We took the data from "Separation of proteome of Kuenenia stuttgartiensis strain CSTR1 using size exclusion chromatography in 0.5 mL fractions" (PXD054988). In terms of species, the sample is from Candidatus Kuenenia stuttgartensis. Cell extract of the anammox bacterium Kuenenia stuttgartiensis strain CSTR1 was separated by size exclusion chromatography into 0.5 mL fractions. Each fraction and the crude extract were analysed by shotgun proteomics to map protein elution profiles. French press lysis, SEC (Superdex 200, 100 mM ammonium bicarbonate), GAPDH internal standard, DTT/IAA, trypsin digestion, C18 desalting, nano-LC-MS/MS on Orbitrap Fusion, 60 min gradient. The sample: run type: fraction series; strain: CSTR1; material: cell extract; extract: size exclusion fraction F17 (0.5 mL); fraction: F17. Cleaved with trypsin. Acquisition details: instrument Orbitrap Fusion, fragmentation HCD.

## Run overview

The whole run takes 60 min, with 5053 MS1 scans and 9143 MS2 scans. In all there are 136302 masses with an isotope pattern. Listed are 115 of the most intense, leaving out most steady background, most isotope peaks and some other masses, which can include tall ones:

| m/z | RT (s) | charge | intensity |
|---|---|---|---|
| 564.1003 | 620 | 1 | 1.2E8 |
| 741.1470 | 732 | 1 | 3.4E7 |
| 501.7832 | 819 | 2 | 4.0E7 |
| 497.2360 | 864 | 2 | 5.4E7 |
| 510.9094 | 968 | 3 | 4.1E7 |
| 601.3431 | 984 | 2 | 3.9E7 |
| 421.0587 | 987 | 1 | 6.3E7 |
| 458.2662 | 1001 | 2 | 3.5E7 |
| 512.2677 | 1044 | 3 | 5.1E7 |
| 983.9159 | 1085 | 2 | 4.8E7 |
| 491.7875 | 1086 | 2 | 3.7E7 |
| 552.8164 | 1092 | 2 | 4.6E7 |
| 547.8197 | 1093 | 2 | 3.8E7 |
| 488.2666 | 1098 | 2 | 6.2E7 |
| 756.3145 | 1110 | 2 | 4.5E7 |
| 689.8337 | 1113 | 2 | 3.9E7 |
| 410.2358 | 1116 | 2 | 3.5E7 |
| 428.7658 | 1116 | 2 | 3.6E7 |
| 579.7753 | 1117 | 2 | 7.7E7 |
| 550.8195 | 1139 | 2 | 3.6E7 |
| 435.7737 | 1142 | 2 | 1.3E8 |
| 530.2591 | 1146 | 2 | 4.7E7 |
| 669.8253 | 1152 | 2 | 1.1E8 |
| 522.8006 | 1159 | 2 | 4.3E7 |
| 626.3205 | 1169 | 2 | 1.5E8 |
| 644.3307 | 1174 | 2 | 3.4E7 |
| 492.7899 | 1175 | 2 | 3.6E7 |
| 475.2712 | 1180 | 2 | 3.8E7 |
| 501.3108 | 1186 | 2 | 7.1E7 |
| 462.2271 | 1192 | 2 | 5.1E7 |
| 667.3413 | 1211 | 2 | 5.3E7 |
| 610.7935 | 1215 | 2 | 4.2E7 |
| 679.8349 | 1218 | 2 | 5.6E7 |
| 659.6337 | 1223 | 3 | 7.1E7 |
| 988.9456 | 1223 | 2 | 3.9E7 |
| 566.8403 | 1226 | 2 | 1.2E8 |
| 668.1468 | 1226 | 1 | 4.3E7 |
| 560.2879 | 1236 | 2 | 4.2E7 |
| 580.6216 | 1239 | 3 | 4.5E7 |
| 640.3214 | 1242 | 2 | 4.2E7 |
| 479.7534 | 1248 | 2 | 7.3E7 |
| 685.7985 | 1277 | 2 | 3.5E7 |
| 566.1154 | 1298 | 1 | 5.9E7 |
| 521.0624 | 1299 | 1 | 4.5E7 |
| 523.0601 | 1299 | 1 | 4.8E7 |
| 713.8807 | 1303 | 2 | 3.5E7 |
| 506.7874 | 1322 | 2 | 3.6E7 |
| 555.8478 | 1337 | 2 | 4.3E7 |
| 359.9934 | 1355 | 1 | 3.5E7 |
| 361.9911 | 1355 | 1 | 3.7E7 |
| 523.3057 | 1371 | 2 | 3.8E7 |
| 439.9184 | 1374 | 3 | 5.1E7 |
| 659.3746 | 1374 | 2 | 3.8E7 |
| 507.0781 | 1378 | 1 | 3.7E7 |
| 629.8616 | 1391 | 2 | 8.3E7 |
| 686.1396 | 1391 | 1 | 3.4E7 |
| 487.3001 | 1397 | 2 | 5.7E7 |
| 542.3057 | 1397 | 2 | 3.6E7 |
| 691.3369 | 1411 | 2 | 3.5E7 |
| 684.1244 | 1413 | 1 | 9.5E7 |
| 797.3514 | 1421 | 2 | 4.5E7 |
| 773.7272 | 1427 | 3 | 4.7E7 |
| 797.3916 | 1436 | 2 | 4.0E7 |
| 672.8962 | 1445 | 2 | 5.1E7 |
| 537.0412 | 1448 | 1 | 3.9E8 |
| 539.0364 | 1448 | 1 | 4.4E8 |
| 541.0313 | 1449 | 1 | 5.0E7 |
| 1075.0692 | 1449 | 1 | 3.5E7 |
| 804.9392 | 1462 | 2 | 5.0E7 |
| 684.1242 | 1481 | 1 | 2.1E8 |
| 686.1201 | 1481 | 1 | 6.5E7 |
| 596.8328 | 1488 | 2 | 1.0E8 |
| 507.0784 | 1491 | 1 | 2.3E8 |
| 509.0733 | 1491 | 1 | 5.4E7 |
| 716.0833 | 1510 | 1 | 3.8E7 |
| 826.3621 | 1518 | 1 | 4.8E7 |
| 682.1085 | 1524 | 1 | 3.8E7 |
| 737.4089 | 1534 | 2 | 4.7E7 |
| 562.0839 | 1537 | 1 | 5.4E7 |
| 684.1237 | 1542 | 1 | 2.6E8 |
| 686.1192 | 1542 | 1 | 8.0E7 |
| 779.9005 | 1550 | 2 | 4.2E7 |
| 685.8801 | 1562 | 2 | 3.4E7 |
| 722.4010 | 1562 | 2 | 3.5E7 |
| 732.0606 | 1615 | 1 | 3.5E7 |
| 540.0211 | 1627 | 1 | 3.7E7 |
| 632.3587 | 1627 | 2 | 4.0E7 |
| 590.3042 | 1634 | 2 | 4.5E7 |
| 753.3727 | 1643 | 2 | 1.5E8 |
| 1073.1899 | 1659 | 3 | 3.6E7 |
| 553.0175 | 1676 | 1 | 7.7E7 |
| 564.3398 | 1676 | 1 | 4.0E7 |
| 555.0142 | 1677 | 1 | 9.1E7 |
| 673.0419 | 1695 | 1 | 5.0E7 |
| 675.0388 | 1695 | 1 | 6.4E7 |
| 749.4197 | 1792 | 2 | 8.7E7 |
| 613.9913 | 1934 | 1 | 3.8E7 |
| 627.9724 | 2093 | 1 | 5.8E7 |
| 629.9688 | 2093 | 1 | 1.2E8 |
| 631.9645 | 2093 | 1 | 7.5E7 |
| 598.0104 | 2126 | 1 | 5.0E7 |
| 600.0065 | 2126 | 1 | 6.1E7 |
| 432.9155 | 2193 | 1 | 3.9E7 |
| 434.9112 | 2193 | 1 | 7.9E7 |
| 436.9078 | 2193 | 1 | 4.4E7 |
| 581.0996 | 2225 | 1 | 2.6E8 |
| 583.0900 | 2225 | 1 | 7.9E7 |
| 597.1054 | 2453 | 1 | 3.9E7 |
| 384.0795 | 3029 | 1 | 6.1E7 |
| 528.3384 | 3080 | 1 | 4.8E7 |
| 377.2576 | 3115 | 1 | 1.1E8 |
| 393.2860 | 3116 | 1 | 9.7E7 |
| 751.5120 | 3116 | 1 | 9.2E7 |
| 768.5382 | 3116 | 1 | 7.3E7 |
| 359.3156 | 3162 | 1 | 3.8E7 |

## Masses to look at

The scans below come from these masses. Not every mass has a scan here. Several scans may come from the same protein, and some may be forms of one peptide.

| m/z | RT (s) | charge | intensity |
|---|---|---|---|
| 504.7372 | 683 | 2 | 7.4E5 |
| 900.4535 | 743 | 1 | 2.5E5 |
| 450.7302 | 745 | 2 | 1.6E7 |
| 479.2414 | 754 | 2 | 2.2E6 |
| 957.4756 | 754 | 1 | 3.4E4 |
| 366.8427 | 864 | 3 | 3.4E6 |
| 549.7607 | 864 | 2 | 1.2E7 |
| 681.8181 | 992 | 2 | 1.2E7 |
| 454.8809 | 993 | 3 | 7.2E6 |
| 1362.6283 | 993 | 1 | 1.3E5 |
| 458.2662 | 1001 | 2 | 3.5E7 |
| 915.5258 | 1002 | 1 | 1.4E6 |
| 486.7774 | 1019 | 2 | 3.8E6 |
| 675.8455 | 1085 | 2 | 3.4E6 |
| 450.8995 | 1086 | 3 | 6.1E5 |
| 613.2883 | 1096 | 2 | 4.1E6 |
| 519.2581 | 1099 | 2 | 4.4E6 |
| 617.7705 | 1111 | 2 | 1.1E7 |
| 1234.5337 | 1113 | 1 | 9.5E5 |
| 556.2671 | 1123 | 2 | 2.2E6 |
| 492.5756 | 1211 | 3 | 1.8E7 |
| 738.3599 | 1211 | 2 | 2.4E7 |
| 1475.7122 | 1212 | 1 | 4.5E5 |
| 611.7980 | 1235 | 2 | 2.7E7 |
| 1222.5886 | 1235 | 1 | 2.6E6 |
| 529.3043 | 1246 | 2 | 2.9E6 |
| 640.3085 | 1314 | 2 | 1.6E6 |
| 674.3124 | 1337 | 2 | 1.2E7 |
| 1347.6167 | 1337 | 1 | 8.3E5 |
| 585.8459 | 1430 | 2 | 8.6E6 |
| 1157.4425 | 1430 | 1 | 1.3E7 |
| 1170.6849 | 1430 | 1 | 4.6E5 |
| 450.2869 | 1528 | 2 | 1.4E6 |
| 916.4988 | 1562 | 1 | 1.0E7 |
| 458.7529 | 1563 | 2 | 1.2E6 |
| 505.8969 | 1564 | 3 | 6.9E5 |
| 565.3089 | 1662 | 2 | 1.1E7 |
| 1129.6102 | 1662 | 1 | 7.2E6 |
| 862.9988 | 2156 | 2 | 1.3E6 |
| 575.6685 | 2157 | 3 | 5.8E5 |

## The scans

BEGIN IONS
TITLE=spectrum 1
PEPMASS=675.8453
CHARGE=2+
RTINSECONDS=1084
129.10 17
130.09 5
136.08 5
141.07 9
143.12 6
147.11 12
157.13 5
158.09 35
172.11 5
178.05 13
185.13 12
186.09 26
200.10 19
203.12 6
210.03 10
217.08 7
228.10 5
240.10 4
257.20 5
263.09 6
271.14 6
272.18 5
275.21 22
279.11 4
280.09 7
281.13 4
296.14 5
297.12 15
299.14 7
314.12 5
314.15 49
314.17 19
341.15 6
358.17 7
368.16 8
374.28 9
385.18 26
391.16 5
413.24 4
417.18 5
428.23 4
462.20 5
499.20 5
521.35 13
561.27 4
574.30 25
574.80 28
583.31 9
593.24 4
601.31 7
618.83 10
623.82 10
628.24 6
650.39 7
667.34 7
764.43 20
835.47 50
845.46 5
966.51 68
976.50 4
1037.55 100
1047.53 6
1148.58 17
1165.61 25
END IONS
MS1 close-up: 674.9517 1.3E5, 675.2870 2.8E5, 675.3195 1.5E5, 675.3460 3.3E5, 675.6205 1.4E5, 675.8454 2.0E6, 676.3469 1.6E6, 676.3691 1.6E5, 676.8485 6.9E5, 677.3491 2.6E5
Proposed peptides:
#1 NAQAMANEFVKK, 0.99
Protein: Serine hydroxymethyltransferase (glyA, A0A2C9CE24, Kuenenia stuttgartiensis)
Annotation:
y1-H2O: 129.10
y1-NH3: 130.09
y1: 147.11
a2: 158.09
int. AQ-CO: 172.11
b2: 186.09
int. AQ: 200.10
y2-H2O: 257.20
int. AQA: 271.14
y2: 275.21
b3-H2O: 296.14
b3-NH3: 297.12
b3: 314.15
b4-NH3: 368.16
y3: 374.28
b4: 385.18
int. NEF: 391.16
int. ANEF: 462.20
b5-NH3: 499.20
y4: 521.35
y10-H2O++: 574.30
y10-NH3++: 574.80
y10++: 583.31
y11++: 618.83
y5: 650.39
p-NH3++: 667.34
y6: 764.43
y7: 835.47
y8: 966.51
y9: 1037.55
y10-NH3: 1148.58
y10: 1165.61

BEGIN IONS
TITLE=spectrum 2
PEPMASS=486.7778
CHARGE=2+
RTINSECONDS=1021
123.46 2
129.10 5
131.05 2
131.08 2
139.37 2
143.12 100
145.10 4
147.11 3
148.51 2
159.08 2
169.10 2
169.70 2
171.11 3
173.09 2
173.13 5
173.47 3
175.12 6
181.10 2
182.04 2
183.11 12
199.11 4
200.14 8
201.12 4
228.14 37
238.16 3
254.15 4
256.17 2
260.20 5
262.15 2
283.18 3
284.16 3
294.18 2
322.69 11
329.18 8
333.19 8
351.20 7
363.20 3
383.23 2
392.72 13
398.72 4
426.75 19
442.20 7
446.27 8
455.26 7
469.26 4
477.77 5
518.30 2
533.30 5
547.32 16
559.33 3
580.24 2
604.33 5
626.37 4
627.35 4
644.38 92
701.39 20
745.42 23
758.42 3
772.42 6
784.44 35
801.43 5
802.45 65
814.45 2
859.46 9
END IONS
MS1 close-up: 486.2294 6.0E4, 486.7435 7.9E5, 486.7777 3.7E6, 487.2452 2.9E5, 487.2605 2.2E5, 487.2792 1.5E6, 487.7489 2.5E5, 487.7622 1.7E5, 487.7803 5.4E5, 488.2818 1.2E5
Proposed peptides:
#1 (+57.02)-IGTPTIASR, 0.85
Protein: Serine hydroxymethyltransferase (glyA, A0A2C9CE24, Kuenenia stuttgartiensis)
Annotation:
int. GT-CO: 131.08
a1: 143.12
int. GT: 159.08
b1: 171.11
y1: 175.12
int. TP-H2O: 181.10
int. TP: 199.11
a2: 200.14
b2: 228.14
y2: 262.15
y6++: 322.69
b3: 329.18
y3: 333.19
int. PTIA: 383.23
y8-H2O++: 392.72
y4: 446.27
p-H2O++: 477.77
y5: 547.32
y6-H2O: 626.37
y6-NH3: 627.35
y6: 644.38
y7: 745.42
y8-H2O: 784.44
y8: 802.45

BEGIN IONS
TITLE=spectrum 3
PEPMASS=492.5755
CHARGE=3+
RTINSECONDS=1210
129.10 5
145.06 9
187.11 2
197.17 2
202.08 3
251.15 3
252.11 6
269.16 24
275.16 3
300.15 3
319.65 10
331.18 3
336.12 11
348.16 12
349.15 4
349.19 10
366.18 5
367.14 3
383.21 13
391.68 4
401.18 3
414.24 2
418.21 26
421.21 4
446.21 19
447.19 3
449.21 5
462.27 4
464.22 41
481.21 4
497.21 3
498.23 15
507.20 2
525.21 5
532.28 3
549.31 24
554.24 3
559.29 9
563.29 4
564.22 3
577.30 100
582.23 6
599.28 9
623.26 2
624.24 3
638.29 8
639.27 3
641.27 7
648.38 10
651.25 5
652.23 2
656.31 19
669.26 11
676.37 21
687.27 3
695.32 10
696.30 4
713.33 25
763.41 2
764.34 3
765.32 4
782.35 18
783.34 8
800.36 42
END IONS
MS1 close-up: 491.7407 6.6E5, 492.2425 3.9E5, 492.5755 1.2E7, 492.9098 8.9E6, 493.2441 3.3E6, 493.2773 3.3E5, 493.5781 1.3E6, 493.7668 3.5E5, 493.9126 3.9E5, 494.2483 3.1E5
Proposed peptides:
#1 KGYDIVSGGTDNHL, 0.99
Protein: Serine hydroxymethyltransferase (glyA, A0A2C9CE24, Kuenenia stuttgartiensis)
Annotation:
int. SG: 145.06
int. VS: 187.11
int. SGG: 202.08
y2-H2O: 251.15
int. NH: 252.11
y2: 269.16
y5++: 300.15
y6-H2O++: 319.65
b3-H2O: 331.18
int. GYD: 336.12
y7-H2O++: 348.16
b3: 349.19
y3-NH3: 366.18
int. DNH: 367.14
y3: 383.21
y8-H2O++: 391.68
b4-H2O: 446.21
b4-NH3: 447.19
int. GYDI: 449.21
b4: 464.22
y4-NH3: 481.21
y4: 498.23
a5: 549.31
b5-H2O: 559.29
b5: 577.30
y5: 599.28
y6-H2O: 638.29
y6-NH3: 639.27
a6: 648.38
y6: 656.31
b6: 676.37
y7-H2O: 695.32
y7-NH3: 696.30
y7: 713.33
b7: 763.41
y8-H2O: 782.35
y8-NH3: 783.34
y8: 800.36

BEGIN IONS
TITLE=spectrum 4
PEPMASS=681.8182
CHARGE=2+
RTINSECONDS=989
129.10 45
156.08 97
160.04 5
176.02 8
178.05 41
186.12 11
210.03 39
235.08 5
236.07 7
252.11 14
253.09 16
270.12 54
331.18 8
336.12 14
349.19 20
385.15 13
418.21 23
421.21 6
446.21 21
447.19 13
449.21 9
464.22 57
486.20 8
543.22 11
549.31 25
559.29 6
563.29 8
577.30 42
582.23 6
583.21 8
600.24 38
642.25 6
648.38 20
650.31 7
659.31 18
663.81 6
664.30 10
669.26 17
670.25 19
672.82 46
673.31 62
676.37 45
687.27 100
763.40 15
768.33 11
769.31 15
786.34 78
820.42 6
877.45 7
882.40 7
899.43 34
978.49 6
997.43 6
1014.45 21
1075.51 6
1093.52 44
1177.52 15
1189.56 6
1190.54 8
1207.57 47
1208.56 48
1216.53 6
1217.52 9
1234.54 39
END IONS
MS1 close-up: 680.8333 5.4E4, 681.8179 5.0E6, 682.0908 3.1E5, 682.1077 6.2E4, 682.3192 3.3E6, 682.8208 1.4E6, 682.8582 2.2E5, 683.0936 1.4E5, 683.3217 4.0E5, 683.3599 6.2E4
Relative to scan 3, this peptide measures about 113.08 Da lighter. Recurring here: scan 3's b3, b4, b5, b6 and b7. Shifted by that mass: scan 3's y2 to 156.08 (y1 here), y3 to 270.12 (y2 here), y4 to 385.15 (y3 here), y5 to 486.20 (y4 here), y6 to 543.22 (y5 here).
Proposed peptides:
#1 KGYDIVSGGTDNH, 0.99
Protein: Serine hydroxymethyltransferase (glyA, A0A2C9CE24, Kuenenia stuttgartiensis)
Annotation:
y1: 156.08
b2: 186.12
y2-H2O: 252.11
y2-NH3: 253.09
y2: 270.12
b3-H2O: 331.18
int. GYD: 336.12
b3: 349.19
y3: 385.15
b4-H2O: 446.21
b4-NH3: 447.19
int. GYDI: 449.21
b4: 464.22
y4: 486.20
y5: 543.22
a5: 549.31
b5-H2O: 559.29
b5: 577.30
y6-H2O: 582.23
y6-NH3: 583.21
y6: 600.24
a6: 648.38
y7-H2O: 669.26
y7-NH3: 670.25
p-H2O++: 672.82
p-NH3++: 673.31
b6: 676.37
y7: 687.27
b7: 763.40
y8-H2O: 768.33
y8-NH3: 769.31
y8: 786.34
b8: 820.42
b9: 877.45
y9-NH3: 882.40
y9: 899.43
b10: 978.49
y10-NH3: 997.43
y10: 1014.45
b11-H2O: 1075.51
b11: 1093.52
y11: 1177.52
b12-H2O: 1189.56
b12-NH3: 1190.54
b12: 1207.57
y12-H2O: 1216.53
y12-NH3: 1217.52
y12: 1234.54

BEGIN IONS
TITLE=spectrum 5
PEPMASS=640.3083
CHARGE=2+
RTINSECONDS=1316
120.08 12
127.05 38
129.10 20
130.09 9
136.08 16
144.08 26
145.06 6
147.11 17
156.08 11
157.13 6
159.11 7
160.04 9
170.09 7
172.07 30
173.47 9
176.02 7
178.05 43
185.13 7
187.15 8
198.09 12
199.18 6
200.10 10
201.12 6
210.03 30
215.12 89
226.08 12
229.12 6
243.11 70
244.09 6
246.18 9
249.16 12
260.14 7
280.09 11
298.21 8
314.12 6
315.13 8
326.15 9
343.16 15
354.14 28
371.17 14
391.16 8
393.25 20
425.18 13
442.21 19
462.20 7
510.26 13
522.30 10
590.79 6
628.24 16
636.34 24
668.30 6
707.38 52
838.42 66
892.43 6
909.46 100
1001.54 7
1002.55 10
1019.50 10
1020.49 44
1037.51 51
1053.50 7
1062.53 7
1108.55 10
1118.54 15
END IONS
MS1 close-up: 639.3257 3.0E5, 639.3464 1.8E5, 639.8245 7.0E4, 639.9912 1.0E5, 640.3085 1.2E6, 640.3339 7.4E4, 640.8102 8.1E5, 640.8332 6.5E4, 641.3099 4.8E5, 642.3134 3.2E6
Proposed peptides:
#1 (+57.02)-NAQAMANEFVK, 0.70
Protein: Serine hydroxymethyltransferase (glyA, A0A2C9CE24, Kuenenia stuttgartiensis), if the peptide is right
Annotation:
immonium F: 120.08
y1-H2O: 129.10
y1-NH3: 130.09
a1: 144.08
y1: 147.11
b1: 172.07
int. AQ: 200.10
a2: 215.12
b2-NH3: 226.08
b2: 243.11
int. NE: 244.09
y2: 246.18
int. ANE: 315.13
b3-NH3: 354.14
b3: 371.17
int. NEF: 391.16
y3: 393.25
b4-NH3: 425.18
b4: 442.21
int. ANEF: 462.20
y9-H2O++: 510.26
y4: 522.30
y5: 636.34
y6: 707.38
y7: 838.42
y8-NH3: 892.43
y8: 909.46
y9-H2O: 1019.50
y9-NH3: 1020.49
y9: 1037.51
y10: 1108.55

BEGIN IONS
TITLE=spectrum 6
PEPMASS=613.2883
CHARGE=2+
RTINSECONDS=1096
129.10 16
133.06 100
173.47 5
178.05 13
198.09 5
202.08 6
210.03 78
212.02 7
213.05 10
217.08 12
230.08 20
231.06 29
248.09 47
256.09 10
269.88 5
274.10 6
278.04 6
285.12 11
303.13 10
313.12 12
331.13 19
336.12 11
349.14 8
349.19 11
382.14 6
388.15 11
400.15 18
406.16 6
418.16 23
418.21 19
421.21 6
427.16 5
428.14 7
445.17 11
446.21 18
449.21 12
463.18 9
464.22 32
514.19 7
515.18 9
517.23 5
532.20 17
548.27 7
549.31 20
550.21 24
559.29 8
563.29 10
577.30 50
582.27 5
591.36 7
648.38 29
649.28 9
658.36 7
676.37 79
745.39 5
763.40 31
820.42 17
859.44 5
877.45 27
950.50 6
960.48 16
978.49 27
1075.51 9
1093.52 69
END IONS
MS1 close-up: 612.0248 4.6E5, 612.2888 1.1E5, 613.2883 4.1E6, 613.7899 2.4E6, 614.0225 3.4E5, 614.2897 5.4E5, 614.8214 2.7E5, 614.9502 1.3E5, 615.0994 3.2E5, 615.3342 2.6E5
Compared with scan 4, this peptide measures about 137.06 Da lighter. Shared peaks include that scan's b4, b5, b6, b7, b8, b9, b10 and b11. Moved by the same mass: scan 4's y2 to 133.06 (y1 here), y3 to 248.09 (y2 here), y4 to 349.14 (y3 here), y5 to 406.16 (y4 here), y6 to 463.18 (y5 here).
Proposed peptides:
#1 KGYDIVSGGTDN, 0.99
Protein: Serine hydroxymethyltransferase (glyA, A0A2C9CE24, Kuenenia stuttgartiensis)
Annotation:
y1: 133.06
int. SGG: 202.08
int. TD: 217.08
y2-H2O: 230.08
y2-NH3: 231.06
y2: 248.09
int. GTD-H2O: 256.09
int. GTD: 274.10
int. SGGT: 303.13
y3-H2O: 331.13
int. GYD: 336.12
y3: 349.14
b3: 349.19
y4-H2O: 388.15
y4: 406.16
y5-H2O: 445.17
b4-H2O: 446.21
int. GYDI: 449.21
y5: 463.18
b4: 464.22
y6-H2O: 532.20
a5: 549.31
y6: 550.21
b5-H2O: 559.29
b5: 577.30
a6: 648.38
y7: 649.28
b6-H2O: 658.36
b6: 676.37
b7-H2O: 745.39
b7: 763.40
b8: 820.42
b9-H2O: 859.44
b9: 877.45
a10: 950.50
b10-H2O: 960.48
b10: 978.49
b11-H2O: 1075.51
b11: 1093.52

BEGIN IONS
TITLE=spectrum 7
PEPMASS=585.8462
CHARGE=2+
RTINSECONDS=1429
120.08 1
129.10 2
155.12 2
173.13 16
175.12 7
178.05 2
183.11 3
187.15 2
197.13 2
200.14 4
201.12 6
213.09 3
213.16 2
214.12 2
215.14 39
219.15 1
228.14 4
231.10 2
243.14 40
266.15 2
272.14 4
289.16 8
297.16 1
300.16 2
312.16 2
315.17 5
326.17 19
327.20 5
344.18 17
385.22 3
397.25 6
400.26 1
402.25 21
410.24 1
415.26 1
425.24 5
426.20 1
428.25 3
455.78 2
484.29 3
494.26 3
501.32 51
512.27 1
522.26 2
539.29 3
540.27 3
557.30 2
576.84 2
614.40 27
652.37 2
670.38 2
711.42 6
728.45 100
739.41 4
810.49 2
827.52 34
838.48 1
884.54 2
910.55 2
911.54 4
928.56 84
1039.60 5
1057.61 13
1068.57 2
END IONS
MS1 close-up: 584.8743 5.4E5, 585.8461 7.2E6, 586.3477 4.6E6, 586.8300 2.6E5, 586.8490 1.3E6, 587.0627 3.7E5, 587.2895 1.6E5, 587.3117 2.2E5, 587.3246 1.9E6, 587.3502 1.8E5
Proposed peptides:
#1 LETVNIVLNR, 0.99
Protein: Serine hydroxymethyltransferase (glyA, A0A2C9CE24, Kuenenia stuttgartiensis)
Annotation:
int. TV-CO: 173.13
y1: 175.12
int. TV-H2O: 183.11
int. NI-CO: 200.14
int. TV: 201.12
int. ET-H2O: 213.09
int. IV: 213.16
int. VN: 214.12
a2: 215.14
int. NI: 228.14
int. ET: 231.10
b2: 243.14
y2-NH3: 272.14
y2: 289.16
int. TVN-H2O: 297.16
int. TVN: 315.17
b3-H2O: 326.17
int. VNI: 327.20
b3: 344.18
y3-NH3: 385.22
y3: 402.25
b4-H2O: 425.24
int. TVNI: 428.25
y8-H2O++: 455.78
y4-NH3: 484.29
y4: 501.32
b5-H2O: 539.29
b5-NH3: 540.27
b5: 557.30
p-H2O++: 576.84
y5: 614.40
b6-H2O: 652.37
b6: 670.38
y6-NH3: 711.42
y6: 728.45
y7-NH3: 810.49
y7: 827.52
y8-H2O: 910.55
y8-NH3: 911.54
y8: 928.56
y9-H2O: 1039.60
y9: 1057.61

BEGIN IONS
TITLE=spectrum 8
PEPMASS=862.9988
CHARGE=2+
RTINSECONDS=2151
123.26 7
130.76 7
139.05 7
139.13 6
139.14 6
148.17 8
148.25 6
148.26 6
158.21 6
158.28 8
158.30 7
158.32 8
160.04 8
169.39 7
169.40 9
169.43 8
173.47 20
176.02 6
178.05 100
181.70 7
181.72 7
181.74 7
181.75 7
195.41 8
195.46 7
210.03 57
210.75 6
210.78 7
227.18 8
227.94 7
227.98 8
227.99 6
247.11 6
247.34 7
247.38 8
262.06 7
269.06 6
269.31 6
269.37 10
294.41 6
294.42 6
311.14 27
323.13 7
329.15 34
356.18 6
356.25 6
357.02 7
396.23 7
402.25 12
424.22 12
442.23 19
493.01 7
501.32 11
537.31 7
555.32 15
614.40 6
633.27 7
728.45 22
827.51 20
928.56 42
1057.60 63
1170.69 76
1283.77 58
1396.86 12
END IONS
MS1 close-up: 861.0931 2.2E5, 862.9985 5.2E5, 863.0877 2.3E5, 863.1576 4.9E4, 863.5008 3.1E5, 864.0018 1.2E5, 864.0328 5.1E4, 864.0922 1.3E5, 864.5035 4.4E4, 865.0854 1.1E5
Compared with scan 7, this peptide measures about 554.31 Da heavier. The peaks in common include that scan's y3, y4, y5, y6, y7, y8 and y9.
Proposed peptides:
#1 EAQILLETVNIVLNR, 0.99
Protein: Serine hydroxymethyltransferase (glyA, A0A2C9CE24, Kuenenia stuttgartiensis)
Annotation:
int. IL: 227.18
b3-H2O: 311.14
b3: 329.15
y3: 402.25
b4-H2O: 424.22
b4: 442.23
y4: 501.32
b5-H2O: 537.31
b5: 555.32
y5: 614.40
y6: 728.45
y7: 827.51
y8: 928.56
y9: 1057.60
y10: 1170.69
y11: 1283.77
y12: 1396.86

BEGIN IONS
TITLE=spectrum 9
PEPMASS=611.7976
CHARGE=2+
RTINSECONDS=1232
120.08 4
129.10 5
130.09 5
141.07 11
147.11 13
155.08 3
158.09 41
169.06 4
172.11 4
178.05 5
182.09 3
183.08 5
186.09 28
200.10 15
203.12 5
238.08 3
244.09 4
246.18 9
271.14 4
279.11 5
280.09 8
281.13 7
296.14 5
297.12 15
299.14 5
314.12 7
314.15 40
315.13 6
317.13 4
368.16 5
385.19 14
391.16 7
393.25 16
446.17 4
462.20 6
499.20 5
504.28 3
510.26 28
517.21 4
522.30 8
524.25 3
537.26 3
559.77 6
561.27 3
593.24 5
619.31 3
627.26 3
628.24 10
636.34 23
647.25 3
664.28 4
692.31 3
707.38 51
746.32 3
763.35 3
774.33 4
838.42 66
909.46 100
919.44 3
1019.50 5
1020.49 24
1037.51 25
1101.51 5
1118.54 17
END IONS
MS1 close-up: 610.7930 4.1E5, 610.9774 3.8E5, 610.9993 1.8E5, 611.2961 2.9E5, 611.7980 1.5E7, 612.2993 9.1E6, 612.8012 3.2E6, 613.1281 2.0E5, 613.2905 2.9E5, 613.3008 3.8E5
Compared with scan 1, this peptide measures about 128.10 Da lighter. Recurring here: that scan's b2, b3, b4 and y1. Shifted by that mass: scan 1's y3 to 246.18 (y2 here), y4 to 393.25 (y3 here), y5 to 522.30 (y4 here), y6 to 636.34 (y5 here), y7 to 707.38 (y6 here).
Proposed peptides:
#1 NAQAMANEFVK, 0.99
Protein: Serine hydroxymethyltransferase (glyA, A0A2C9CE24, Kuenenia stuttgartiensis)
Annotation:
immonium F: 120.08
y1-H2O: 129.10
y1-NH3: 130.09
y1: 147.11
a2: 158.09
b2-NH3: 169.06
int. AQ-CO: 172.11
b2: 186.09
int. AQ: 200.10
int. NE: 244.09
y2: 246.18
int. AQA: 271.14
b3-H2O: 296.14
b3-NH3: 297.12
b3: 314.15
int. ANE: 315.13
int. MAN: 317.13
b4-NH3: 368.16
b4: 385.19
int. NEF: 391.16
y3: 393.25
int. MANE: 446.17
int. ANEF: 462.20
b5-NH3: 499.20
y4-H2O: 504.28
y9-H2O++: 510.26
y4: 522.30
y5-NH3: 619.31
y5: 636.34
y6: 707.38
y7: 838.42
y8: 909.46
y9-H2O: 1019.50
y9-NH3: 1020.49
y9: 1037.51

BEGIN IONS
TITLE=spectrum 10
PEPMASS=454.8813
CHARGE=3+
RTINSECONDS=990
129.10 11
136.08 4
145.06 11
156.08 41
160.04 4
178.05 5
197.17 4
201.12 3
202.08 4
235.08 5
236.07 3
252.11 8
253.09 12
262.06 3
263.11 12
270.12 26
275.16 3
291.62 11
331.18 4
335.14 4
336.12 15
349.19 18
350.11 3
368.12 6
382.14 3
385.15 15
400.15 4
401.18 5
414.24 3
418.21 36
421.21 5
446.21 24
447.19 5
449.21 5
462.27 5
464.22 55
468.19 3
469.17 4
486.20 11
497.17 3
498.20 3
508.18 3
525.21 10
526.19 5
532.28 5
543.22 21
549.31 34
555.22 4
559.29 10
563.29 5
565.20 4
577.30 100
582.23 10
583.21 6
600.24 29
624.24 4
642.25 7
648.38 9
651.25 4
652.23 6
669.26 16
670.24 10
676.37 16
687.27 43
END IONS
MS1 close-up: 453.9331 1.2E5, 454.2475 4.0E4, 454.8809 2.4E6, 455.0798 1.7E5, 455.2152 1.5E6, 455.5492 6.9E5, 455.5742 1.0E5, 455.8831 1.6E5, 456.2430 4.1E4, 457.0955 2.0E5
The same neutral mass as scan 4, in a different charge state and at about the same time. Shared peaks include that scan's b6, y1, y2, y3, y4, y5, y6 and y7.
Proposed peptides:
#1 KGYDIVSGGTDNH, 0.99
Protein: Serine hydroxymethyltransferase (glyA, A0A2C9CE24, Kuenenia stuttgartiensis)
Annotation:
immonium Y: 136.08
int. SG: 145.06
y1: 156.08
int. SGG: 202.08
y2-H2O: 252.11
y2-NH3: 253.09
y5-H2O++: 263.11
y2: 270.12
y6-H2O++: 291.62
b3-H2O: 331.18
y7-H2O++: 335.14
int. GYD: 336.12
b3: 349.19
y3-NH3: 368.12
y3: 385.15
b4-H2O: 446.21
b4-NH3: 447.19
p-NH3+++: 449.21
b4: 464.22
y4-H2O: 468.19
y4-NH3: 469.17
y4: 486.20
y5-H2O: 525.21
y5-NH3: 526.19
y5: 543.22
a5: 549.31
b5-H2O: 559.29
b5: 577.30
y6-H2O: 582.23
y6-NH3: 583.21
y6: 600.24
a6: 648.38
y7-H2O: 669.26
y7-NH3: 670.24
b6: 676.37
y7: 687.27

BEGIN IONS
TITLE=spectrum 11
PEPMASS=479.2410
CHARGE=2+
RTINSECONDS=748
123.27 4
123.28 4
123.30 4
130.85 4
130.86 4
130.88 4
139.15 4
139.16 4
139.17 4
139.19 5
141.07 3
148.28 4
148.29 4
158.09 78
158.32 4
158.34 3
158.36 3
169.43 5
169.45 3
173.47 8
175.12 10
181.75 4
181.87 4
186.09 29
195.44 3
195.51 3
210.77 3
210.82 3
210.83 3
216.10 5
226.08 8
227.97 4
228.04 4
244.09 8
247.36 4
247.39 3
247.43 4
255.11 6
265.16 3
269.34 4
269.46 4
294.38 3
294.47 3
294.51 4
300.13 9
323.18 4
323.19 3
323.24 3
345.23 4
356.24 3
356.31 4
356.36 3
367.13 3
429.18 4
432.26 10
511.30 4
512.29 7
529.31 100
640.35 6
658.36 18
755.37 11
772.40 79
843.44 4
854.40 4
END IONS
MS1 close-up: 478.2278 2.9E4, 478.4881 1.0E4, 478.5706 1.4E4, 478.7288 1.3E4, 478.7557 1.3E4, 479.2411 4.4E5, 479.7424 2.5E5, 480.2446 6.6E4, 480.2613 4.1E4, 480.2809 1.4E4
Proposed peptides:
#1 (+57.02)-GANEPSGIR, 0.85
Protein: Serine hydroxymethyltransferase (glyA, A0A2C9CE24, Kuenenia stuttgartiensis)
Annotation:
a2: 158.09
y1: 175.12
b2: 186.09
int. NE-CO: 216.10
int. NE-H2O: 226.08
int. NE: 244.09
y5++: 265.16
b3: 300.13
y3: 345.23
b4: 429.18
y4: 432.26
y5-H2O: 511.30
y5-NH3: 512.29
y5: 529.31
y6-H2O: 640.35
y6: 658.36
y7-NH3: 755.37
y7: 772.40
y8: 843.44

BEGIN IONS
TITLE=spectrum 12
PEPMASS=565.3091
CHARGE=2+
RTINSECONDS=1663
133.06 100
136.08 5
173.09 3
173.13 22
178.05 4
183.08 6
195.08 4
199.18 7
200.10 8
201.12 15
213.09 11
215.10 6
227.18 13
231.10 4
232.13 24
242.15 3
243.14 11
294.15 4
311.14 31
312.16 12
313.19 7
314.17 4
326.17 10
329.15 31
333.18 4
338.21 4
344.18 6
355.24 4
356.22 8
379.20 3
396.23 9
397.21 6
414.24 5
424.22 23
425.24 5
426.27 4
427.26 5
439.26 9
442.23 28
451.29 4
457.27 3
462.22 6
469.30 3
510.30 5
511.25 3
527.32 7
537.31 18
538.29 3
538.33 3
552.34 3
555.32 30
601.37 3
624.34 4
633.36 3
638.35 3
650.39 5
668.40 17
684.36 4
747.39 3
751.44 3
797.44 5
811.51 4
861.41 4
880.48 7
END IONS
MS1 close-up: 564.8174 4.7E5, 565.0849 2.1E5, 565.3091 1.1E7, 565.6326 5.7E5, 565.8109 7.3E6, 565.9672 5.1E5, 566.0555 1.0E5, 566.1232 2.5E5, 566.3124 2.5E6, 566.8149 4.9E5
Compared with scan 8, the neutral mass is about 595.38 Da lighter. Shared peaks include that scan's b3, b4 and b5. Moved by the same mass: that scan's y6 to 133.06 (y1 here), y7 to 232.13 (y2 here), y8 to 333.18 (y3 here), y9 to 462.22 (y4 here).
Proposed peptides:
#1 EAQILLETVN, 0.99
Protein: Serine hydroxymethyltransferase (glyA, A0A2C9CE24, Kuenenia stuttgartiensis)
Annotation:
y1: 133.06
a2: 173.09
int. TV-CO: 173.13
b2-H2O: 183.08
int. IL-CO: 199.18
int. AQ: 200.10
int. TV: 201.12
int. ET-H2O: 213.09
y2-NH3: 215.10
int. IL: 227.18
int. ET: 231.10
y2: 232.13
int. QI: 242.15
int. LE: 243.14
b3-H2O: 311.14
int. AQI: 313.19
int. LET-H2O: 326.17
b3: 329.15
y3: 333.18
int. LLE-H2O: 338.21
int. LET: 344.18
int. QIL: 355.24
int. LLE: 356.22
a4: 414.24
b4-H2O: 424.22
int. AQIL: 426.27
b4: 442.23
int. LLET: 457.27
y4: 462.22
int. ILLE: 469.30
a5: 527.32
b5-H2O: 537.31
b5-NH3: 538.29
b5: 555.32
b6-H2O: 650.39
b6: 668.40
b7: 797.44
b8-H2O: 880.48

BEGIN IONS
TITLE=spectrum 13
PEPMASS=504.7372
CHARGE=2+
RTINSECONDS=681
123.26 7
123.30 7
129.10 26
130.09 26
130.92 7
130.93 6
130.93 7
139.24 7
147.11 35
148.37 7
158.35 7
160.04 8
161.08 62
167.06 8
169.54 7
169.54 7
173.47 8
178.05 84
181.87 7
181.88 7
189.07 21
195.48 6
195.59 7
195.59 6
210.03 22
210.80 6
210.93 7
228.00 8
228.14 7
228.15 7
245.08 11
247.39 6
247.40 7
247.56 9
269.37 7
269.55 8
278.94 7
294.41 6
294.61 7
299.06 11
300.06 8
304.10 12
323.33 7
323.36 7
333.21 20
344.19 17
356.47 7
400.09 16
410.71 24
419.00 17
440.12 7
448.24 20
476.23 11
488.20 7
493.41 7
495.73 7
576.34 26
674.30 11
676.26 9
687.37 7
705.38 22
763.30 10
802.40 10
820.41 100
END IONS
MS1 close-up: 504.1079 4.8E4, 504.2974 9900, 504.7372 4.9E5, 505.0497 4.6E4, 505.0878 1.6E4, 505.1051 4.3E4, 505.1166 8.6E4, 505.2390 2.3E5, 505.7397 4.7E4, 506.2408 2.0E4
Proposed peptides:
#1 GMDEKDSVK, 0.99
Protein: Serine hydroxymethyltransferase (glyA, A0A2C9CE24, Kuenenia stuttgartiensis)
Annotation:
y1-H2O: 129.10
y1-NH3: 130.09
y1: 147.11
a2: 161.08
b2: 189.07
int. DE: 245.08
b3: 304.10
y3: 333.21
y6-H2O++: 344.19
y7++: 410.71
y4: 448.24
y8++: 476.23
int. DEKD: 488.20
p-H2O++: 495.73
y5: 576.34
b6: 676.26
y6-H2O: 687.37
y6: 705.38
b7: 763.30
y7-H2O: 802.40
y7: 820.41

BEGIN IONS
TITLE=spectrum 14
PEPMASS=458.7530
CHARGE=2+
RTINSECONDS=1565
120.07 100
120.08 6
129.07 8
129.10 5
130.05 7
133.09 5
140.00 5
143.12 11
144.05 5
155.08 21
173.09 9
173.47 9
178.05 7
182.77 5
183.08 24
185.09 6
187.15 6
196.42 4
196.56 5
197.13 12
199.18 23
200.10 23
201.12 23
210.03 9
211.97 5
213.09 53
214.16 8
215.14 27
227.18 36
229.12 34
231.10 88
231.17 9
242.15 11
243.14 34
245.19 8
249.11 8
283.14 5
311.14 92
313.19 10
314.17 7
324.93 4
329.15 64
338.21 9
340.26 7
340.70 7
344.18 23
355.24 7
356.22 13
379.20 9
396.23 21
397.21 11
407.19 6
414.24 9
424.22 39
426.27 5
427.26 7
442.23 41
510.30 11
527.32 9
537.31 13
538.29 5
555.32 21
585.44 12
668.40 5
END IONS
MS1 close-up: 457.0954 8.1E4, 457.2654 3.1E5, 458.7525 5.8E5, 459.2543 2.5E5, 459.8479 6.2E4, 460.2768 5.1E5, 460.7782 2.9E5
Relative to scan 12, the neutral mass is about 213.11 Da lighter. The peaks in common include that scan's b3, b4, b5 and b6. Shifted by that mass: that scan's y3 to 120.07 (y1 here), y4 to 249.11 (y2 here).
Proposed peptides:
#1 EAQILLET, 0.99
Protein: Serine hydroxymethyltransferase (glyA, A0A2C9CE24, Kuenenia stuttgartiensis)
Annotation:
y1: 120.07
a2: 173.09
b2-H2O: 183.08
int. IL-CO: 199.18
int. AQ: 200.10
int. QI-CO: 214.16
int. LE-CO: 215.14
int. IL: 227.18
y2-H2O: 231.10
int. QI: 242.15
int. LE: 243.14
y2: 249.11
b3-H2O: 311.14
int. AQI: 313.19
b3: 329.15
int. LLE-H2O: 338.21
int. ILL: 340.26
y3-H2O: 344.18
int. QIL: 355.24
int. LLE: 356.22
a4: 414.24
b4-H2O: 424.22
int. AQIL: 426.27
b4: 442.23
a5: 527.32
b5-H2O: 537.31
b5-NH3: 538.29
b5: 555.32
b6: 668.40

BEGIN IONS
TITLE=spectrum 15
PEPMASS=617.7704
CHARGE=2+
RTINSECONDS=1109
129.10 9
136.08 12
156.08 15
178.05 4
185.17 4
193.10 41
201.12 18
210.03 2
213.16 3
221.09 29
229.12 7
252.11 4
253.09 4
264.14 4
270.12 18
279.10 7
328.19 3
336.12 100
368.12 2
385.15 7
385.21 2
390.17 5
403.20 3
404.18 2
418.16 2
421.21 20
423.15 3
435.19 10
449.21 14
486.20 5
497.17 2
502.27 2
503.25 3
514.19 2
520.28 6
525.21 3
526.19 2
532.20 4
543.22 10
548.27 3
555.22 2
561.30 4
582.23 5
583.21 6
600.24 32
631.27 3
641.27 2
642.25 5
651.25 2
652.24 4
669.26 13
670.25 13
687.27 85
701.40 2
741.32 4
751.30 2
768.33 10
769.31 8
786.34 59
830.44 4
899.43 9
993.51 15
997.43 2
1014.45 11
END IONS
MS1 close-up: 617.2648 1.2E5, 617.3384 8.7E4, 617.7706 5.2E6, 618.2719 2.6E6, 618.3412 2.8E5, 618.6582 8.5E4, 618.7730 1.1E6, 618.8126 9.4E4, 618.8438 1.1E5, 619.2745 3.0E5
Against scan 4, the neutral mass is about 128.10 Da lighter. Recurring here: scan 4's y3, y4, y5, y6, y7, y8, y9 and y10. Moved by the same mass: scan 4's b3 to 221.09 (b2 here), b4 to 336.12 (b3 here), b5 to 449.21 (b4 here), b6 to 548.27 (b5 here).
Proposed peptides:
#1 GYDIVSGGTDNH, 0.99
Protein: Serine hydroxymethyltransferase (glyA, A0A2C9CE24, Kuenenia stuttgartiensis)
Annotation:
immonium Y: 136.08
y1: 156.08
int. IV-CO: 185.17
a2: 193.10
int. DI-CO: 201.12
int. IV: 213.16
b2: 221.09
int. DI: 229.12
y2-H2O: 252.11
y2-NH3: 253.09
y2: 270.12
int. YD: 279.10
int. DIV: 328.19
b3: 336.12
y3-NH3: 368.12
y3: 385.15
a4: 421.21
b4: 449.21
y4: 486.20
a5: 520.28
y5-H2O: 525.21
y5-NH3: 526.19
y5: 543.22
b5: 548.27
y6-H2O: 582.23
y6-NH3: 583.21
y6: 600.24
y7-H2O: 669.26
y7-NH3: 670.25
y7: 687.27
y8-H2O: 768.33
y8-NH3: 769.31
y8: 786.34
y9: 899.43
y10-NH3: 997.43
y10: 1014.45

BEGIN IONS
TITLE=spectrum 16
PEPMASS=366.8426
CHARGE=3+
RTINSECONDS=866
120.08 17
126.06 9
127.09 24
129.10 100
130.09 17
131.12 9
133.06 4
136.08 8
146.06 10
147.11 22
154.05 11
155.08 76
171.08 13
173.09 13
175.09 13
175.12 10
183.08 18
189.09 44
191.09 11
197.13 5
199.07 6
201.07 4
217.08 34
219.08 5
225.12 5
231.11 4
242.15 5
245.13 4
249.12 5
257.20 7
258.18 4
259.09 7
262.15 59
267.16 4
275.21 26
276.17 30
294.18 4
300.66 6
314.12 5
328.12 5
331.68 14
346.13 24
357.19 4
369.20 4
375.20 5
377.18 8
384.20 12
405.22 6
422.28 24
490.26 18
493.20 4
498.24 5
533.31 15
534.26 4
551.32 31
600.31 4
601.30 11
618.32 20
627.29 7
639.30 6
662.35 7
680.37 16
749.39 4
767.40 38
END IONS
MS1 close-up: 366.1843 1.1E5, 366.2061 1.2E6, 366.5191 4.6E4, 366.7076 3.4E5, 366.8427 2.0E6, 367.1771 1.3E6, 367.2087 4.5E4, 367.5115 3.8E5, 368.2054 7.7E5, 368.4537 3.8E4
Proposed peptides:
#1 EAMSEEFKK, 0.99
Protein: Serine hydroxymethyltransferase (glyA, A0A2C9CE24, Kuenenia stuttgartiensis)
Annotation:
immonium F: 120.08
y1-H2O: 129.10
y1-NH3: 130.09
y1: 147.11
a2: 173.09
b2-H2O: 183.08
y2-H2O: 257.20
y2-NH3: 258.18
y4-H2O++: 267.16
y2: 275.21
b3-H2O: 314.12
int. SEE-H2O: 328.12
y5-H2O++: 331.68
int. SEE: 346.13
y6-H2O++: 375.20
y6++: 384.20
int. EFK: 405.22
y3: 422.28
int. SEEF: 493.20
y4-H2O: 533.31
int. EEFK: 534.26
y4: 551.32
y5-H2O: 662.35
y5: 680.37
y6-H2O: 749.39
y6: 767.40

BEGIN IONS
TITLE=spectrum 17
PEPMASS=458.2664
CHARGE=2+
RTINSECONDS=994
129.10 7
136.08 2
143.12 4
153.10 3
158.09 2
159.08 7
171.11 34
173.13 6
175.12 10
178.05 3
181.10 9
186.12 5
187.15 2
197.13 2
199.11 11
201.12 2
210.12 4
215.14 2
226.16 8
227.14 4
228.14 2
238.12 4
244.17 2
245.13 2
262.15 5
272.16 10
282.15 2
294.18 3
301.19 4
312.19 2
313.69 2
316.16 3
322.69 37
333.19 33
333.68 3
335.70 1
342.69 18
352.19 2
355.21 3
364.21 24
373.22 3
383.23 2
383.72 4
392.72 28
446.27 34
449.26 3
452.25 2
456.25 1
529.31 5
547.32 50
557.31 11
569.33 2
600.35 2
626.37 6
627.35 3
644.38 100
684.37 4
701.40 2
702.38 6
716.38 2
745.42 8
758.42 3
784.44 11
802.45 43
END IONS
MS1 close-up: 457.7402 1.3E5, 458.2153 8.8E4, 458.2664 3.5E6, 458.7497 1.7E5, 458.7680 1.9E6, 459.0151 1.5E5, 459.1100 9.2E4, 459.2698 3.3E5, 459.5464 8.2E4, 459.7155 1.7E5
Compared with scan 2, this peptide measures about 57.02 Da lighter. The peaks in common include that scan's y2, y3, y4, y5, y6, y6++, y7 and y8. Shifted by that mass: that scan's b2 to 171.11, b3 to 272.16.
Proposed peptides:
#1 IGTPTIASR, 0.99
Protein: Serine hydroxymethyltransferase (glyA, A0A2C9CE24, Kuenenia stuttgartiensis)
Annotation:
a2: 143.12
b2-H2O: 153.10
y1-NH3: 158.09
int. GT: 159.08
b2: 171.11
y1: 175.12
int. TP-H2O: 181.10
int. TI-CO: 187.15
int. TI-H2O: 197.13
int. TP: 199.11
int. TI: 215.14
a3: 244.17
y2-NH3: 245.13
y2: 262.15
b3: 272.16
int. PTI-H2O: 294.18
int. PTI: 312.19
y6-H2O++: 313.69
y3-NH3: 316.16
y6++: 322.69
y3: 333.19
y7-H2O++: 364.21
y7++: 373.22
int. PTIA: 383.23
y8-H2O++: 392.72
y4: 446.27
p-H2O++: 449.26
b5-H2O: 452.25
y5-H2O: 529.31
y5: 547.32
y6-H2O: 626.37
y6-NH3: 627.35
y6: 644.38
y7: 745.42
y8-H2O: 784.44
y8: 802.45

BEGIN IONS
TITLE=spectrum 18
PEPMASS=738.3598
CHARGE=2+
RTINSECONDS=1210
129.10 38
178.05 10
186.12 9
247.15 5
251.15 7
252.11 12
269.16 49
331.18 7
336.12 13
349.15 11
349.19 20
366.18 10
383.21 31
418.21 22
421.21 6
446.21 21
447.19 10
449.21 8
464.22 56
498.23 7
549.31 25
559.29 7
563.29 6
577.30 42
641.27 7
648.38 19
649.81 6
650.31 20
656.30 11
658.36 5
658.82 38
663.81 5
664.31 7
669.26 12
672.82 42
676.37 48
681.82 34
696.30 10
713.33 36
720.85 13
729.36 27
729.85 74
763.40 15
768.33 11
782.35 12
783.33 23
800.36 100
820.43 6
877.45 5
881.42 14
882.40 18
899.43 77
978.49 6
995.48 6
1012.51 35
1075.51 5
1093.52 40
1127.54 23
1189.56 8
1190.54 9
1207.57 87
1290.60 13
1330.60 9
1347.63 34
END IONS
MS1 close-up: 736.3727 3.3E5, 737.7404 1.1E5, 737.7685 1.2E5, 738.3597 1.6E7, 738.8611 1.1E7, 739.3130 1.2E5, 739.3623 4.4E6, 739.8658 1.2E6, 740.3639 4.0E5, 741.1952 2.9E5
Same neutral mass as scan 3, at another charge and at about the same time. Shared peaks include scan 3's b6, b7, y2, y3, y4, y6, y7 and y8.
Proposed peptides:
#1 KGYDIVSGGTDNHL, 0.99
Protein: Serine hydroxymethyltransferase (glyA, A0A2C9CE24, Kuenenia stuttgartiensis)
Annotation:
b2: 186.12
y2-H2O: 251.15
int. NH: 252.11
y2: 269.16
b3-H2O: 331.18
int. GYD: 336.12
b3: 349.19
y3-NH3: 366.18
y3: 383.21
b4-H2O: 446.21
b4-NH3: 447.19
int. GYDI: 449.21
b4: 464.22
y4: 498.23
a5: 549.31
b5-H2O: 559.29
b5: 577.30
a6: 648.38
y6: 656.30
b6-H2O: 658.36
b13-H2O++: 663.81
b13-NH3++: 664.31
b13++: 672.82
b6: 676.37
y7-NH3: 696.30
y7: 713.33
p-H2O++: 729.36
p-NH3++: 729.85
b7: 763.40
y8-H2O: 782.35
y8-NH3: 783.33
y8: 800.36
b8: 820.43
b9: 877.45
y9-H2O: 881.42
y9-NH3: 882.40
y9: 899.43
b10: 978.49
y10-NH3: 995.48
y10: 1012.51
b11-H2O: 1075.51
b11: 1093.52
y11: 1127.54
b12-H2O: 1189.56
b12-NH3: 1190.54
b12: 1207.57
y12: 1290.60
y13-NH3: 1330.60
y13: 1347.63

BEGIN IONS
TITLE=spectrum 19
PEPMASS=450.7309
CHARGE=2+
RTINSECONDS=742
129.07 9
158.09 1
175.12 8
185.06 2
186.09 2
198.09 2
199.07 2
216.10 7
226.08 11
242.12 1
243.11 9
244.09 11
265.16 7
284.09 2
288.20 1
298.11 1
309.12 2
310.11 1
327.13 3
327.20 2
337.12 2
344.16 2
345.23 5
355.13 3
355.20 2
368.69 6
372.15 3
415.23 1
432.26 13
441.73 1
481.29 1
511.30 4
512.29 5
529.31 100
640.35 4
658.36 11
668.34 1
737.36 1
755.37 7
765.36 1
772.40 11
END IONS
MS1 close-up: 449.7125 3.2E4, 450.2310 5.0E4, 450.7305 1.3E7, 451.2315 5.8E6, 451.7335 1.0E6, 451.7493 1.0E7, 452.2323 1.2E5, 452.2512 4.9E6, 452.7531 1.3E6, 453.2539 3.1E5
Compared with scan 11, the neutral mass is about 57.02 Da lighter. Shared peaks include that scan's y1, y3, y4, y5, y5++, y6 and y7. Shifted by that mass: that scan's b2 to 129.07, b3 to 243.11, b4 to 372.15.
Proposed peptides:
#1 GANEPSGIR, 0.99
Protein: Serine hydroxymethyltransferase (glyA, A0A2C9CE24, Kuenenia stuttgartiensis)
Annotation:
b2: 129.07
y1-NH3: 158.09
y1: 175.12
int. AN: 186.09
int. NE-CO: 216.10
b3-NH3: 226.08
int. PSG: 242.12
b3: 243.11
int. NE: 244.09
y5++: 265.16
y2: 288.20
a4: 344.16
y3: 345.23
b4-NH3: 355.13
int. PSGI: 355.20
b4: 372.15
y4-NH3: 415.23
y4: 432.26
p-H2O++: 441.73
y5-H2O: 511.30
y5-NH3: 512.29
y5: 529.31
y6-H2O: 640.35
y6: 658.36
y7-NH3: 755.37
y7: 772.40

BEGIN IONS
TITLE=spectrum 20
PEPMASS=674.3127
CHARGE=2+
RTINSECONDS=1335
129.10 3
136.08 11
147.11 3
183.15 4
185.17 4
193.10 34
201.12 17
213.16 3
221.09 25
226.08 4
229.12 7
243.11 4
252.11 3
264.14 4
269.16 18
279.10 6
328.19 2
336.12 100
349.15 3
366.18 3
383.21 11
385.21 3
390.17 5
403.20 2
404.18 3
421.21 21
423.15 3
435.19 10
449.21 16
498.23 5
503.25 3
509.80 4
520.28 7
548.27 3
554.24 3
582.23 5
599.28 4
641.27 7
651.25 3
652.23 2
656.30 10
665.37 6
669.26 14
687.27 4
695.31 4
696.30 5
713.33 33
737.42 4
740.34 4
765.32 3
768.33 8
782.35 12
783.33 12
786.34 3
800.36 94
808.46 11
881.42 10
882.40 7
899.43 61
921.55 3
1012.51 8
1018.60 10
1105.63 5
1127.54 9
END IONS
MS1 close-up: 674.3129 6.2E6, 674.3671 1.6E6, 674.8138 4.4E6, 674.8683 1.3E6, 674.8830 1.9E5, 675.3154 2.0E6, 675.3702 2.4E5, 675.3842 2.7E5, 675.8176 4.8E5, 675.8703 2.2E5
Relative to scan 15, this peptide measures about 113.08 Da heavier. Recurring here: that scan's b2, b3, b4 and b5. Moved by the same mass: scan 15's y1 to 269.16 (y2 here), y2 to 383.21 (y3 here), y3 to 498.23 (y4 here), y4 to 599.28 (y5 here), y5 to 656.30 (y6 here).
Proposed peptides:
#1 GYDIVSGGTDNHL, 0.99
Protein: Serine hydroxymethyltransferase (glyA, A0A2C9CE24, Kuenenia stuttgartiensis)
Annotation:
immonium Y: 136.08
int. IV-CO: 185.17
a2: 193.10
int. DI-CO: 201.12
int. IV: 213.16
b2: 221.09
int. DI: 229.12
int. NH: 252.11
y2: 269.16
int. YD: 279.10
int. DIV: 328.19
b3: 336.12
y3-NH3: 366.18
y3: 383.21
a4: 421.21
b4: 449.21
y4: 498.23
a5: 520.28
b5: 548.27
y5: 599.28
y6: 656.30
y7-H2O: 695.31
y7-NH3: 696.30
y7: 713.33
y8-H2O: 782.35
y8-NH3: 783.33
y8: 800.36
y9-H2O: 881.42
y9-NH3: 882.40
y9: 899.43
y10: 1012.51
y11: 1127.54

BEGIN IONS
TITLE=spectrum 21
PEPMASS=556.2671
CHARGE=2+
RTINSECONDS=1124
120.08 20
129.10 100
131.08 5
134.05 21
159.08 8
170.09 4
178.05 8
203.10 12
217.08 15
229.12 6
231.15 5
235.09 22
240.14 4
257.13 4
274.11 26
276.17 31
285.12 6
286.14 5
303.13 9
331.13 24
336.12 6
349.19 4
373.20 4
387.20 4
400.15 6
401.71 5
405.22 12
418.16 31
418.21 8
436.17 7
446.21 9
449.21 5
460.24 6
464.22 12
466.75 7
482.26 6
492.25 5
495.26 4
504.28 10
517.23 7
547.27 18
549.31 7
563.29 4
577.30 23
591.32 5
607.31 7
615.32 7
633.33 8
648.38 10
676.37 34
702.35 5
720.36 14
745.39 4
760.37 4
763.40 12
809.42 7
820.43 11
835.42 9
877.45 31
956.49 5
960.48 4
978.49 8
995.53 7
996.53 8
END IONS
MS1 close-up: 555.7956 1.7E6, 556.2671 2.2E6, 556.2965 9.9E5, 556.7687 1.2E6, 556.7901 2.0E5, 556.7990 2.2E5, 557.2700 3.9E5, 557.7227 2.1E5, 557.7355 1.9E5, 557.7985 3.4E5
Relative to scan 6, this peptide measures about 114.04 Da lighter. Recurring here: that scan's b3, b4, b5, b6, b7, b8, b9 and b10. Shifted by that mass: that scan's y2 to 134.05 (y1 here), y3 to 235.09 (y2 here), y6 to 436.17 (y5 here).
Proposed peptides:
#1 KGYDIVSGGTD, 0.99
Protein: Serine hydroxymethyltransferase (glyA, A0A2C9CE24, Kuenenia stuttgartiensis)
Annotation:
int. GT-CO: 131.08
y1: 134.05
int. GT: 159.08
y2-H2O: 217.08
int. DI: 229.12
y2: 235.09
y3-H2O: 274.11
int. SGGT: 303.13
y4-H2O: 331.13
int. GYD: 336.12
b3: 349.19
b7-H2O++: 373.20
b8-H2O++: 401.71
y5-H2O: 418.16
y5: 436.17
b4-H2O: 446.21
int. GYDI: 449.21
b4: 464.22
y6-H2O: 517.23
p-H2O++: 547.27
a5: 549.31
b5: 577.30
a6: 648.38
b6: 676.37
b7-H2O: 745.39
b7: 763.40
b8: 820.43
b9: 877.45
b10-H2O: 960.48
b10: 978.49

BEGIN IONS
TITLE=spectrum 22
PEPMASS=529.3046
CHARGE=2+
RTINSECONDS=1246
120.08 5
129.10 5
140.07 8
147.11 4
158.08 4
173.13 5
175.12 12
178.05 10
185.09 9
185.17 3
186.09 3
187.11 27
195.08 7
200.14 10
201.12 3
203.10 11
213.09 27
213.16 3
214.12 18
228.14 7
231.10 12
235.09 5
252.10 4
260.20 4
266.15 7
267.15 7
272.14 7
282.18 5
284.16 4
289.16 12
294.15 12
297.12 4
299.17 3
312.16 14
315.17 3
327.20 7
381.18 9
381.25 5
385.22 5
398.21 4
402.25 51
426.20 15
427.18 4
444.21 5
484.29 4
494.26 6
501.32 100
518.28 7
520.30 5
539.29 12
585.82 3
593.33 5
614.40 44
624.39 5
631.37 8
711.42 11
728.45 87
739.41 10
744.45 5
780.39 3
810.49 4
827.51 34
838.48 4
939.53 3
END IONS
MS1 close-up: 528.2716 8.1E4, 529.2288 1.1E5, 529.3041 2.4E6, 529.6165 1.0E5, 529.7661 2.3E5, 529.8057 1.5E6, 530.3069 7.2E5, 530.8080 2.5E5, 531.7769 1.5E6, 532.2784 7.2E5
Relative to scan 7, the neutral mass is about 113.08 Da lighter. The peaks in common include that scan's y1, y2, y3, y4, y5, y6 and y7. Shifted by that mass: scan 7's b3 to 231.10 (b2 here), b5 to 444.21 (b4 here).
Proposed peptides:
#1 ETVNIVLNR, 0.99
Protein: Serine hydroxymethyltransferase (glyA, A0A2C9CE24, Kuenenia stuttgartiensis)
Annotation:
int. TV-CO: 173.13
y1: 175.12
int. IV-CO: 185.17
int. NI-CO: 200.14
int. TV: 201.12
a2: 203.10
b2-H2O: 213.09
int. IV: 213.16
int. VN: 214.12
int. NI: 228.14
b2: 231.10
y2-NH3: 272.14
y2: 289.16
b3-H2O: 312.16
int. TVN: 315.17
int. VNI: 327.20
y3-NH3: 385.22
y3: 402.25
b4-H2O: 426.20
b4-NH3: 427.18
b4: 444.21
y4-NH3: 484.29
y4: 501.32
b5-H2O: 539.29
y5: 614.40
y6-NH3: 711.42
y6: 728.45
y7-NH3: 810.49
y7: 827.51

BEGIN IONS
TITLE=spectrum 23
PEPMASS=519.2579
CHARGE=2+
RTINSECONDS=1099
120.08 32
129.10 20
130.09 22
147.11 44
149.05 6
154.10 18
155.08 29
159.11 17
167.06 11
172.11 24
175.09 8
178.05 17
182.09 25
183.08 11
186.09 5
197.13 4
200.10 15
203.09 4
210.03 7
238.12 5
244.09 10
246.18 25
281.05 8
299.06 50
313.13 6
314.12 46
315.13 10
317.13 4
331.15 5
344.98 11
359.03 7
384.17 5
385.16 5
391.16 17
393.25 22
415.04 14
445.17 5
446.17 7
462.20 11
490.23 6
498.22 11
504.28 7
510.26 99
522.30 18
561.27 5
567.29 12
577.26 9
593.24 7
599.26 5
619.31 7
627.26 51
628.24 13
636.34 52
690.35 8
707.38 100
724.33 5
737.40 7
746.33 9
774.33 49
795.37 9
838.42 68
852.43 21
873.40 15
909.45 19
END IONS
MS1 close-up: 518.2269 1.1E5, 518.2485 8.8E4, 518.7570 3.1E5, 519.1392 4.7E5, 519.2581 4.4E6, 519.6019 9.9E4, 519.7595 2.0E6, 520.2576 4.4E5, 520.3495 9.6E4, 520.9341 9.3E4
Compared with scan 9, the neutral mass is about 185.08 Da lighter. Recurring here: scan 9's y1, y2, y3, y4, y5, y6, y7 and y8. Moved by the same mass: that scan's b4 to 200.10 (b2 here).
Proposed peptides:
#1 QAMANEFVK, 0.99
Protein: Serine hydroxymethyltransferase (glyA, A0A2C9CE24, Kuenenia stuttgartiensis)
Annotation:
immonium F: 120.08
y1-H2O: 129.10
y1-NH3: 130.09
y1: 147.11
a2: 172.11
int. AM-CO: 175.09
b2-H2O: 182.09
b2-NH3: 183.08
int. AN: 186.09
b2: 200.10
int. AM: 203.09
int. NE: 244.09
y2: 246.18
b3-H2O: 313.13
b3-NH3: 314.12
int. ANE: 315.13
int. MAN: 317.13
b3: 331.15
b4-H2O: 384.17
b4-NH3: 385.16
int. NEF: 391.16
y3: 393.25
int. MANE: 446.17
int. ANEF: 462.20
int. NEFV: 490.23
b5-H2O: 498.22
y4-H2O: 504.28
p-H2O++: 510.26
y4: 522.30
y5-NH3: 619.31
b6-H2O: 627.26
b6-NH3: 628.24
y5: 636.34
y6-NH3: 690.35
y6: 707.38
b7-H2O: 774.33
y7: 838.42
b8-H2O: 873.40
y8: 909.45

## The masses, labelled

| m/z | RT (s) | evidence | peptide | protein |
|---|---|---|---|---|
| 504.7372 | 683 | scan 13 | GMDEKDSVK | glyA |
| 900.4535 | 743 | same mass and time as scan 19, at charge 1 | GANEPSGIR | glyA |
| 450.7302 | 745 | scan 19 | GANEPSGIR | glyA |
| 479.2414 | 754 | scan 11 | (+57.02)-GANEPSGIR | glyA |
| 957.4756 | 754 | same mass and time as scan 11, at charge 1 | (+57.02)-GANEPSGIR | glyA |
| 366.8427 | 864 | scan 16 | EAMSEEFKK | glyA |
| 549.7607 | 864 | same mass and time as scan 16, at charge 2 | EAMSEEFKK | glyA |
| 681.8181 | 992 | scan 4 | KGYDIVSGGTDNH | glyA |
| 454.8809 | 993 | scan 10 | KGYDIVSGGTDNH | glyA |
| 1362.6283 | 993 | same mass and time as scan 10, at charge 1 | KGYDIVSGGTDNH | glyA |
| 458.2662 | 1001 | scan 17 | IGTPTIASR | glyA |
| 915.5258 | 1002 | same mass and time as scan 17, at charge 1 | IGTPTIASR | glyA |
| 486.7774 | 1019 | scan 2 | (+57.02)-IGTPTIASR | glyA |
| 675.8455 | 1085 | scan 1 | NAQAMANEFVKK | glyA |
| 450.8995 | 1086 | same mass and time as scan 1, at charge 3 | NAQAMANEFVKK | glyA |
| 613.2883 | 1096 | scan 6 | KGYDIVSGGTDN | glyA |
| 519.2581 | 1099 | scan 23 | QAMANEFVK | glyA |
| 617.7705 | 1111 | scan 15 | GYDIVSGGTDNH | glyA |
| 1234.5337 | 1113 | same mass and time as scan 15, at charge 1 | GYDIVSGGTDNH | glyA |
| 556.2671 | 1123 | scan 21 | KGYDIVSGGTD | glyA |
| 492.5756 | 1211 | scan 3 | KGYDIVSGGTDNHL | glyA |
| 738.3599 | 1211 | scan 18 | KGYDIVSGGTDNHL | glyA |
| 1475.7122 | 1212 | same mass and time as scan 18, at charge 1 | KGYDIVSGGTDNHL | glyA |
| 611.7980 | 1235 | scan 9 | NAQAMANEFVK | glyA |
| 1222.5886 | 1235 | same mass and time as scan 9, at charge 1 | NAQAMANEFVK | glyA |
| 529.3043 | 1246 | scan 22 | ETVNIVLNR | glyA |
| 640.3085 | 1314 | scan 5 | (+57.02)-NAQAMANEFVK (uncertain) | glyA, if the peptide is right |
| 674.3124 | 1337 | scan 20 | GYDIVSGGTDNHL | glyA |
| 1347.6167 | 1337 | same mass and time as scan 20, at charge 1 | GYDIVSGGTDNHL | glyA |
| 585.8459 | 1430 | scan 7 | LETVNIVLNR | glyA |
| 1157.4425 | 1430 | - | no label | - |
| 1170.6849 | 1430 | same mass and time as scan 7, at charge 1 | LETVNIVLNR | glyA |
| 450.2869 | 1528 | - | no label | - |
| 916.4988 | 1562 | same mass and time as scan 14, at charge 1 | EAQILLET | glyA |
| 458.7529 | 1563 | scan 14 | EAQILLET | glyA |
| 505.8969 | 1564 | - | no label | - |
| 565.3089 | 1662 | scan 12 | EAQILLETVN | glyA |
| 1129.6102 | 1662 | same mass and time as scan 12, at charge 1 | EAQILLETVN | glyA |
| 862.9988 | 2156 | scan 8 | EAQILLETVNIVLNR | glyA |
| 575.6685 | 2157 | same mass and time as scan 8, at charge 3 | EAQILLETVNIVLNR | glyA |

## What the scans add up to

- Scans 1, 2, 3, 4, 6, 7, 8, 9, 10, 11, 12, 13, 14, 15, 16, 17, 18, 19, 20, 21, 22 and 23: 18 peptides of Serine hydroxymethyltransferase (glyA, A0A2C9CE24, Kuenenia stuttgartiensis). These scans cover residues 272-280, 288-312, 326-340 and 349-375 of its 419 residues. Scan 5 may belong here too.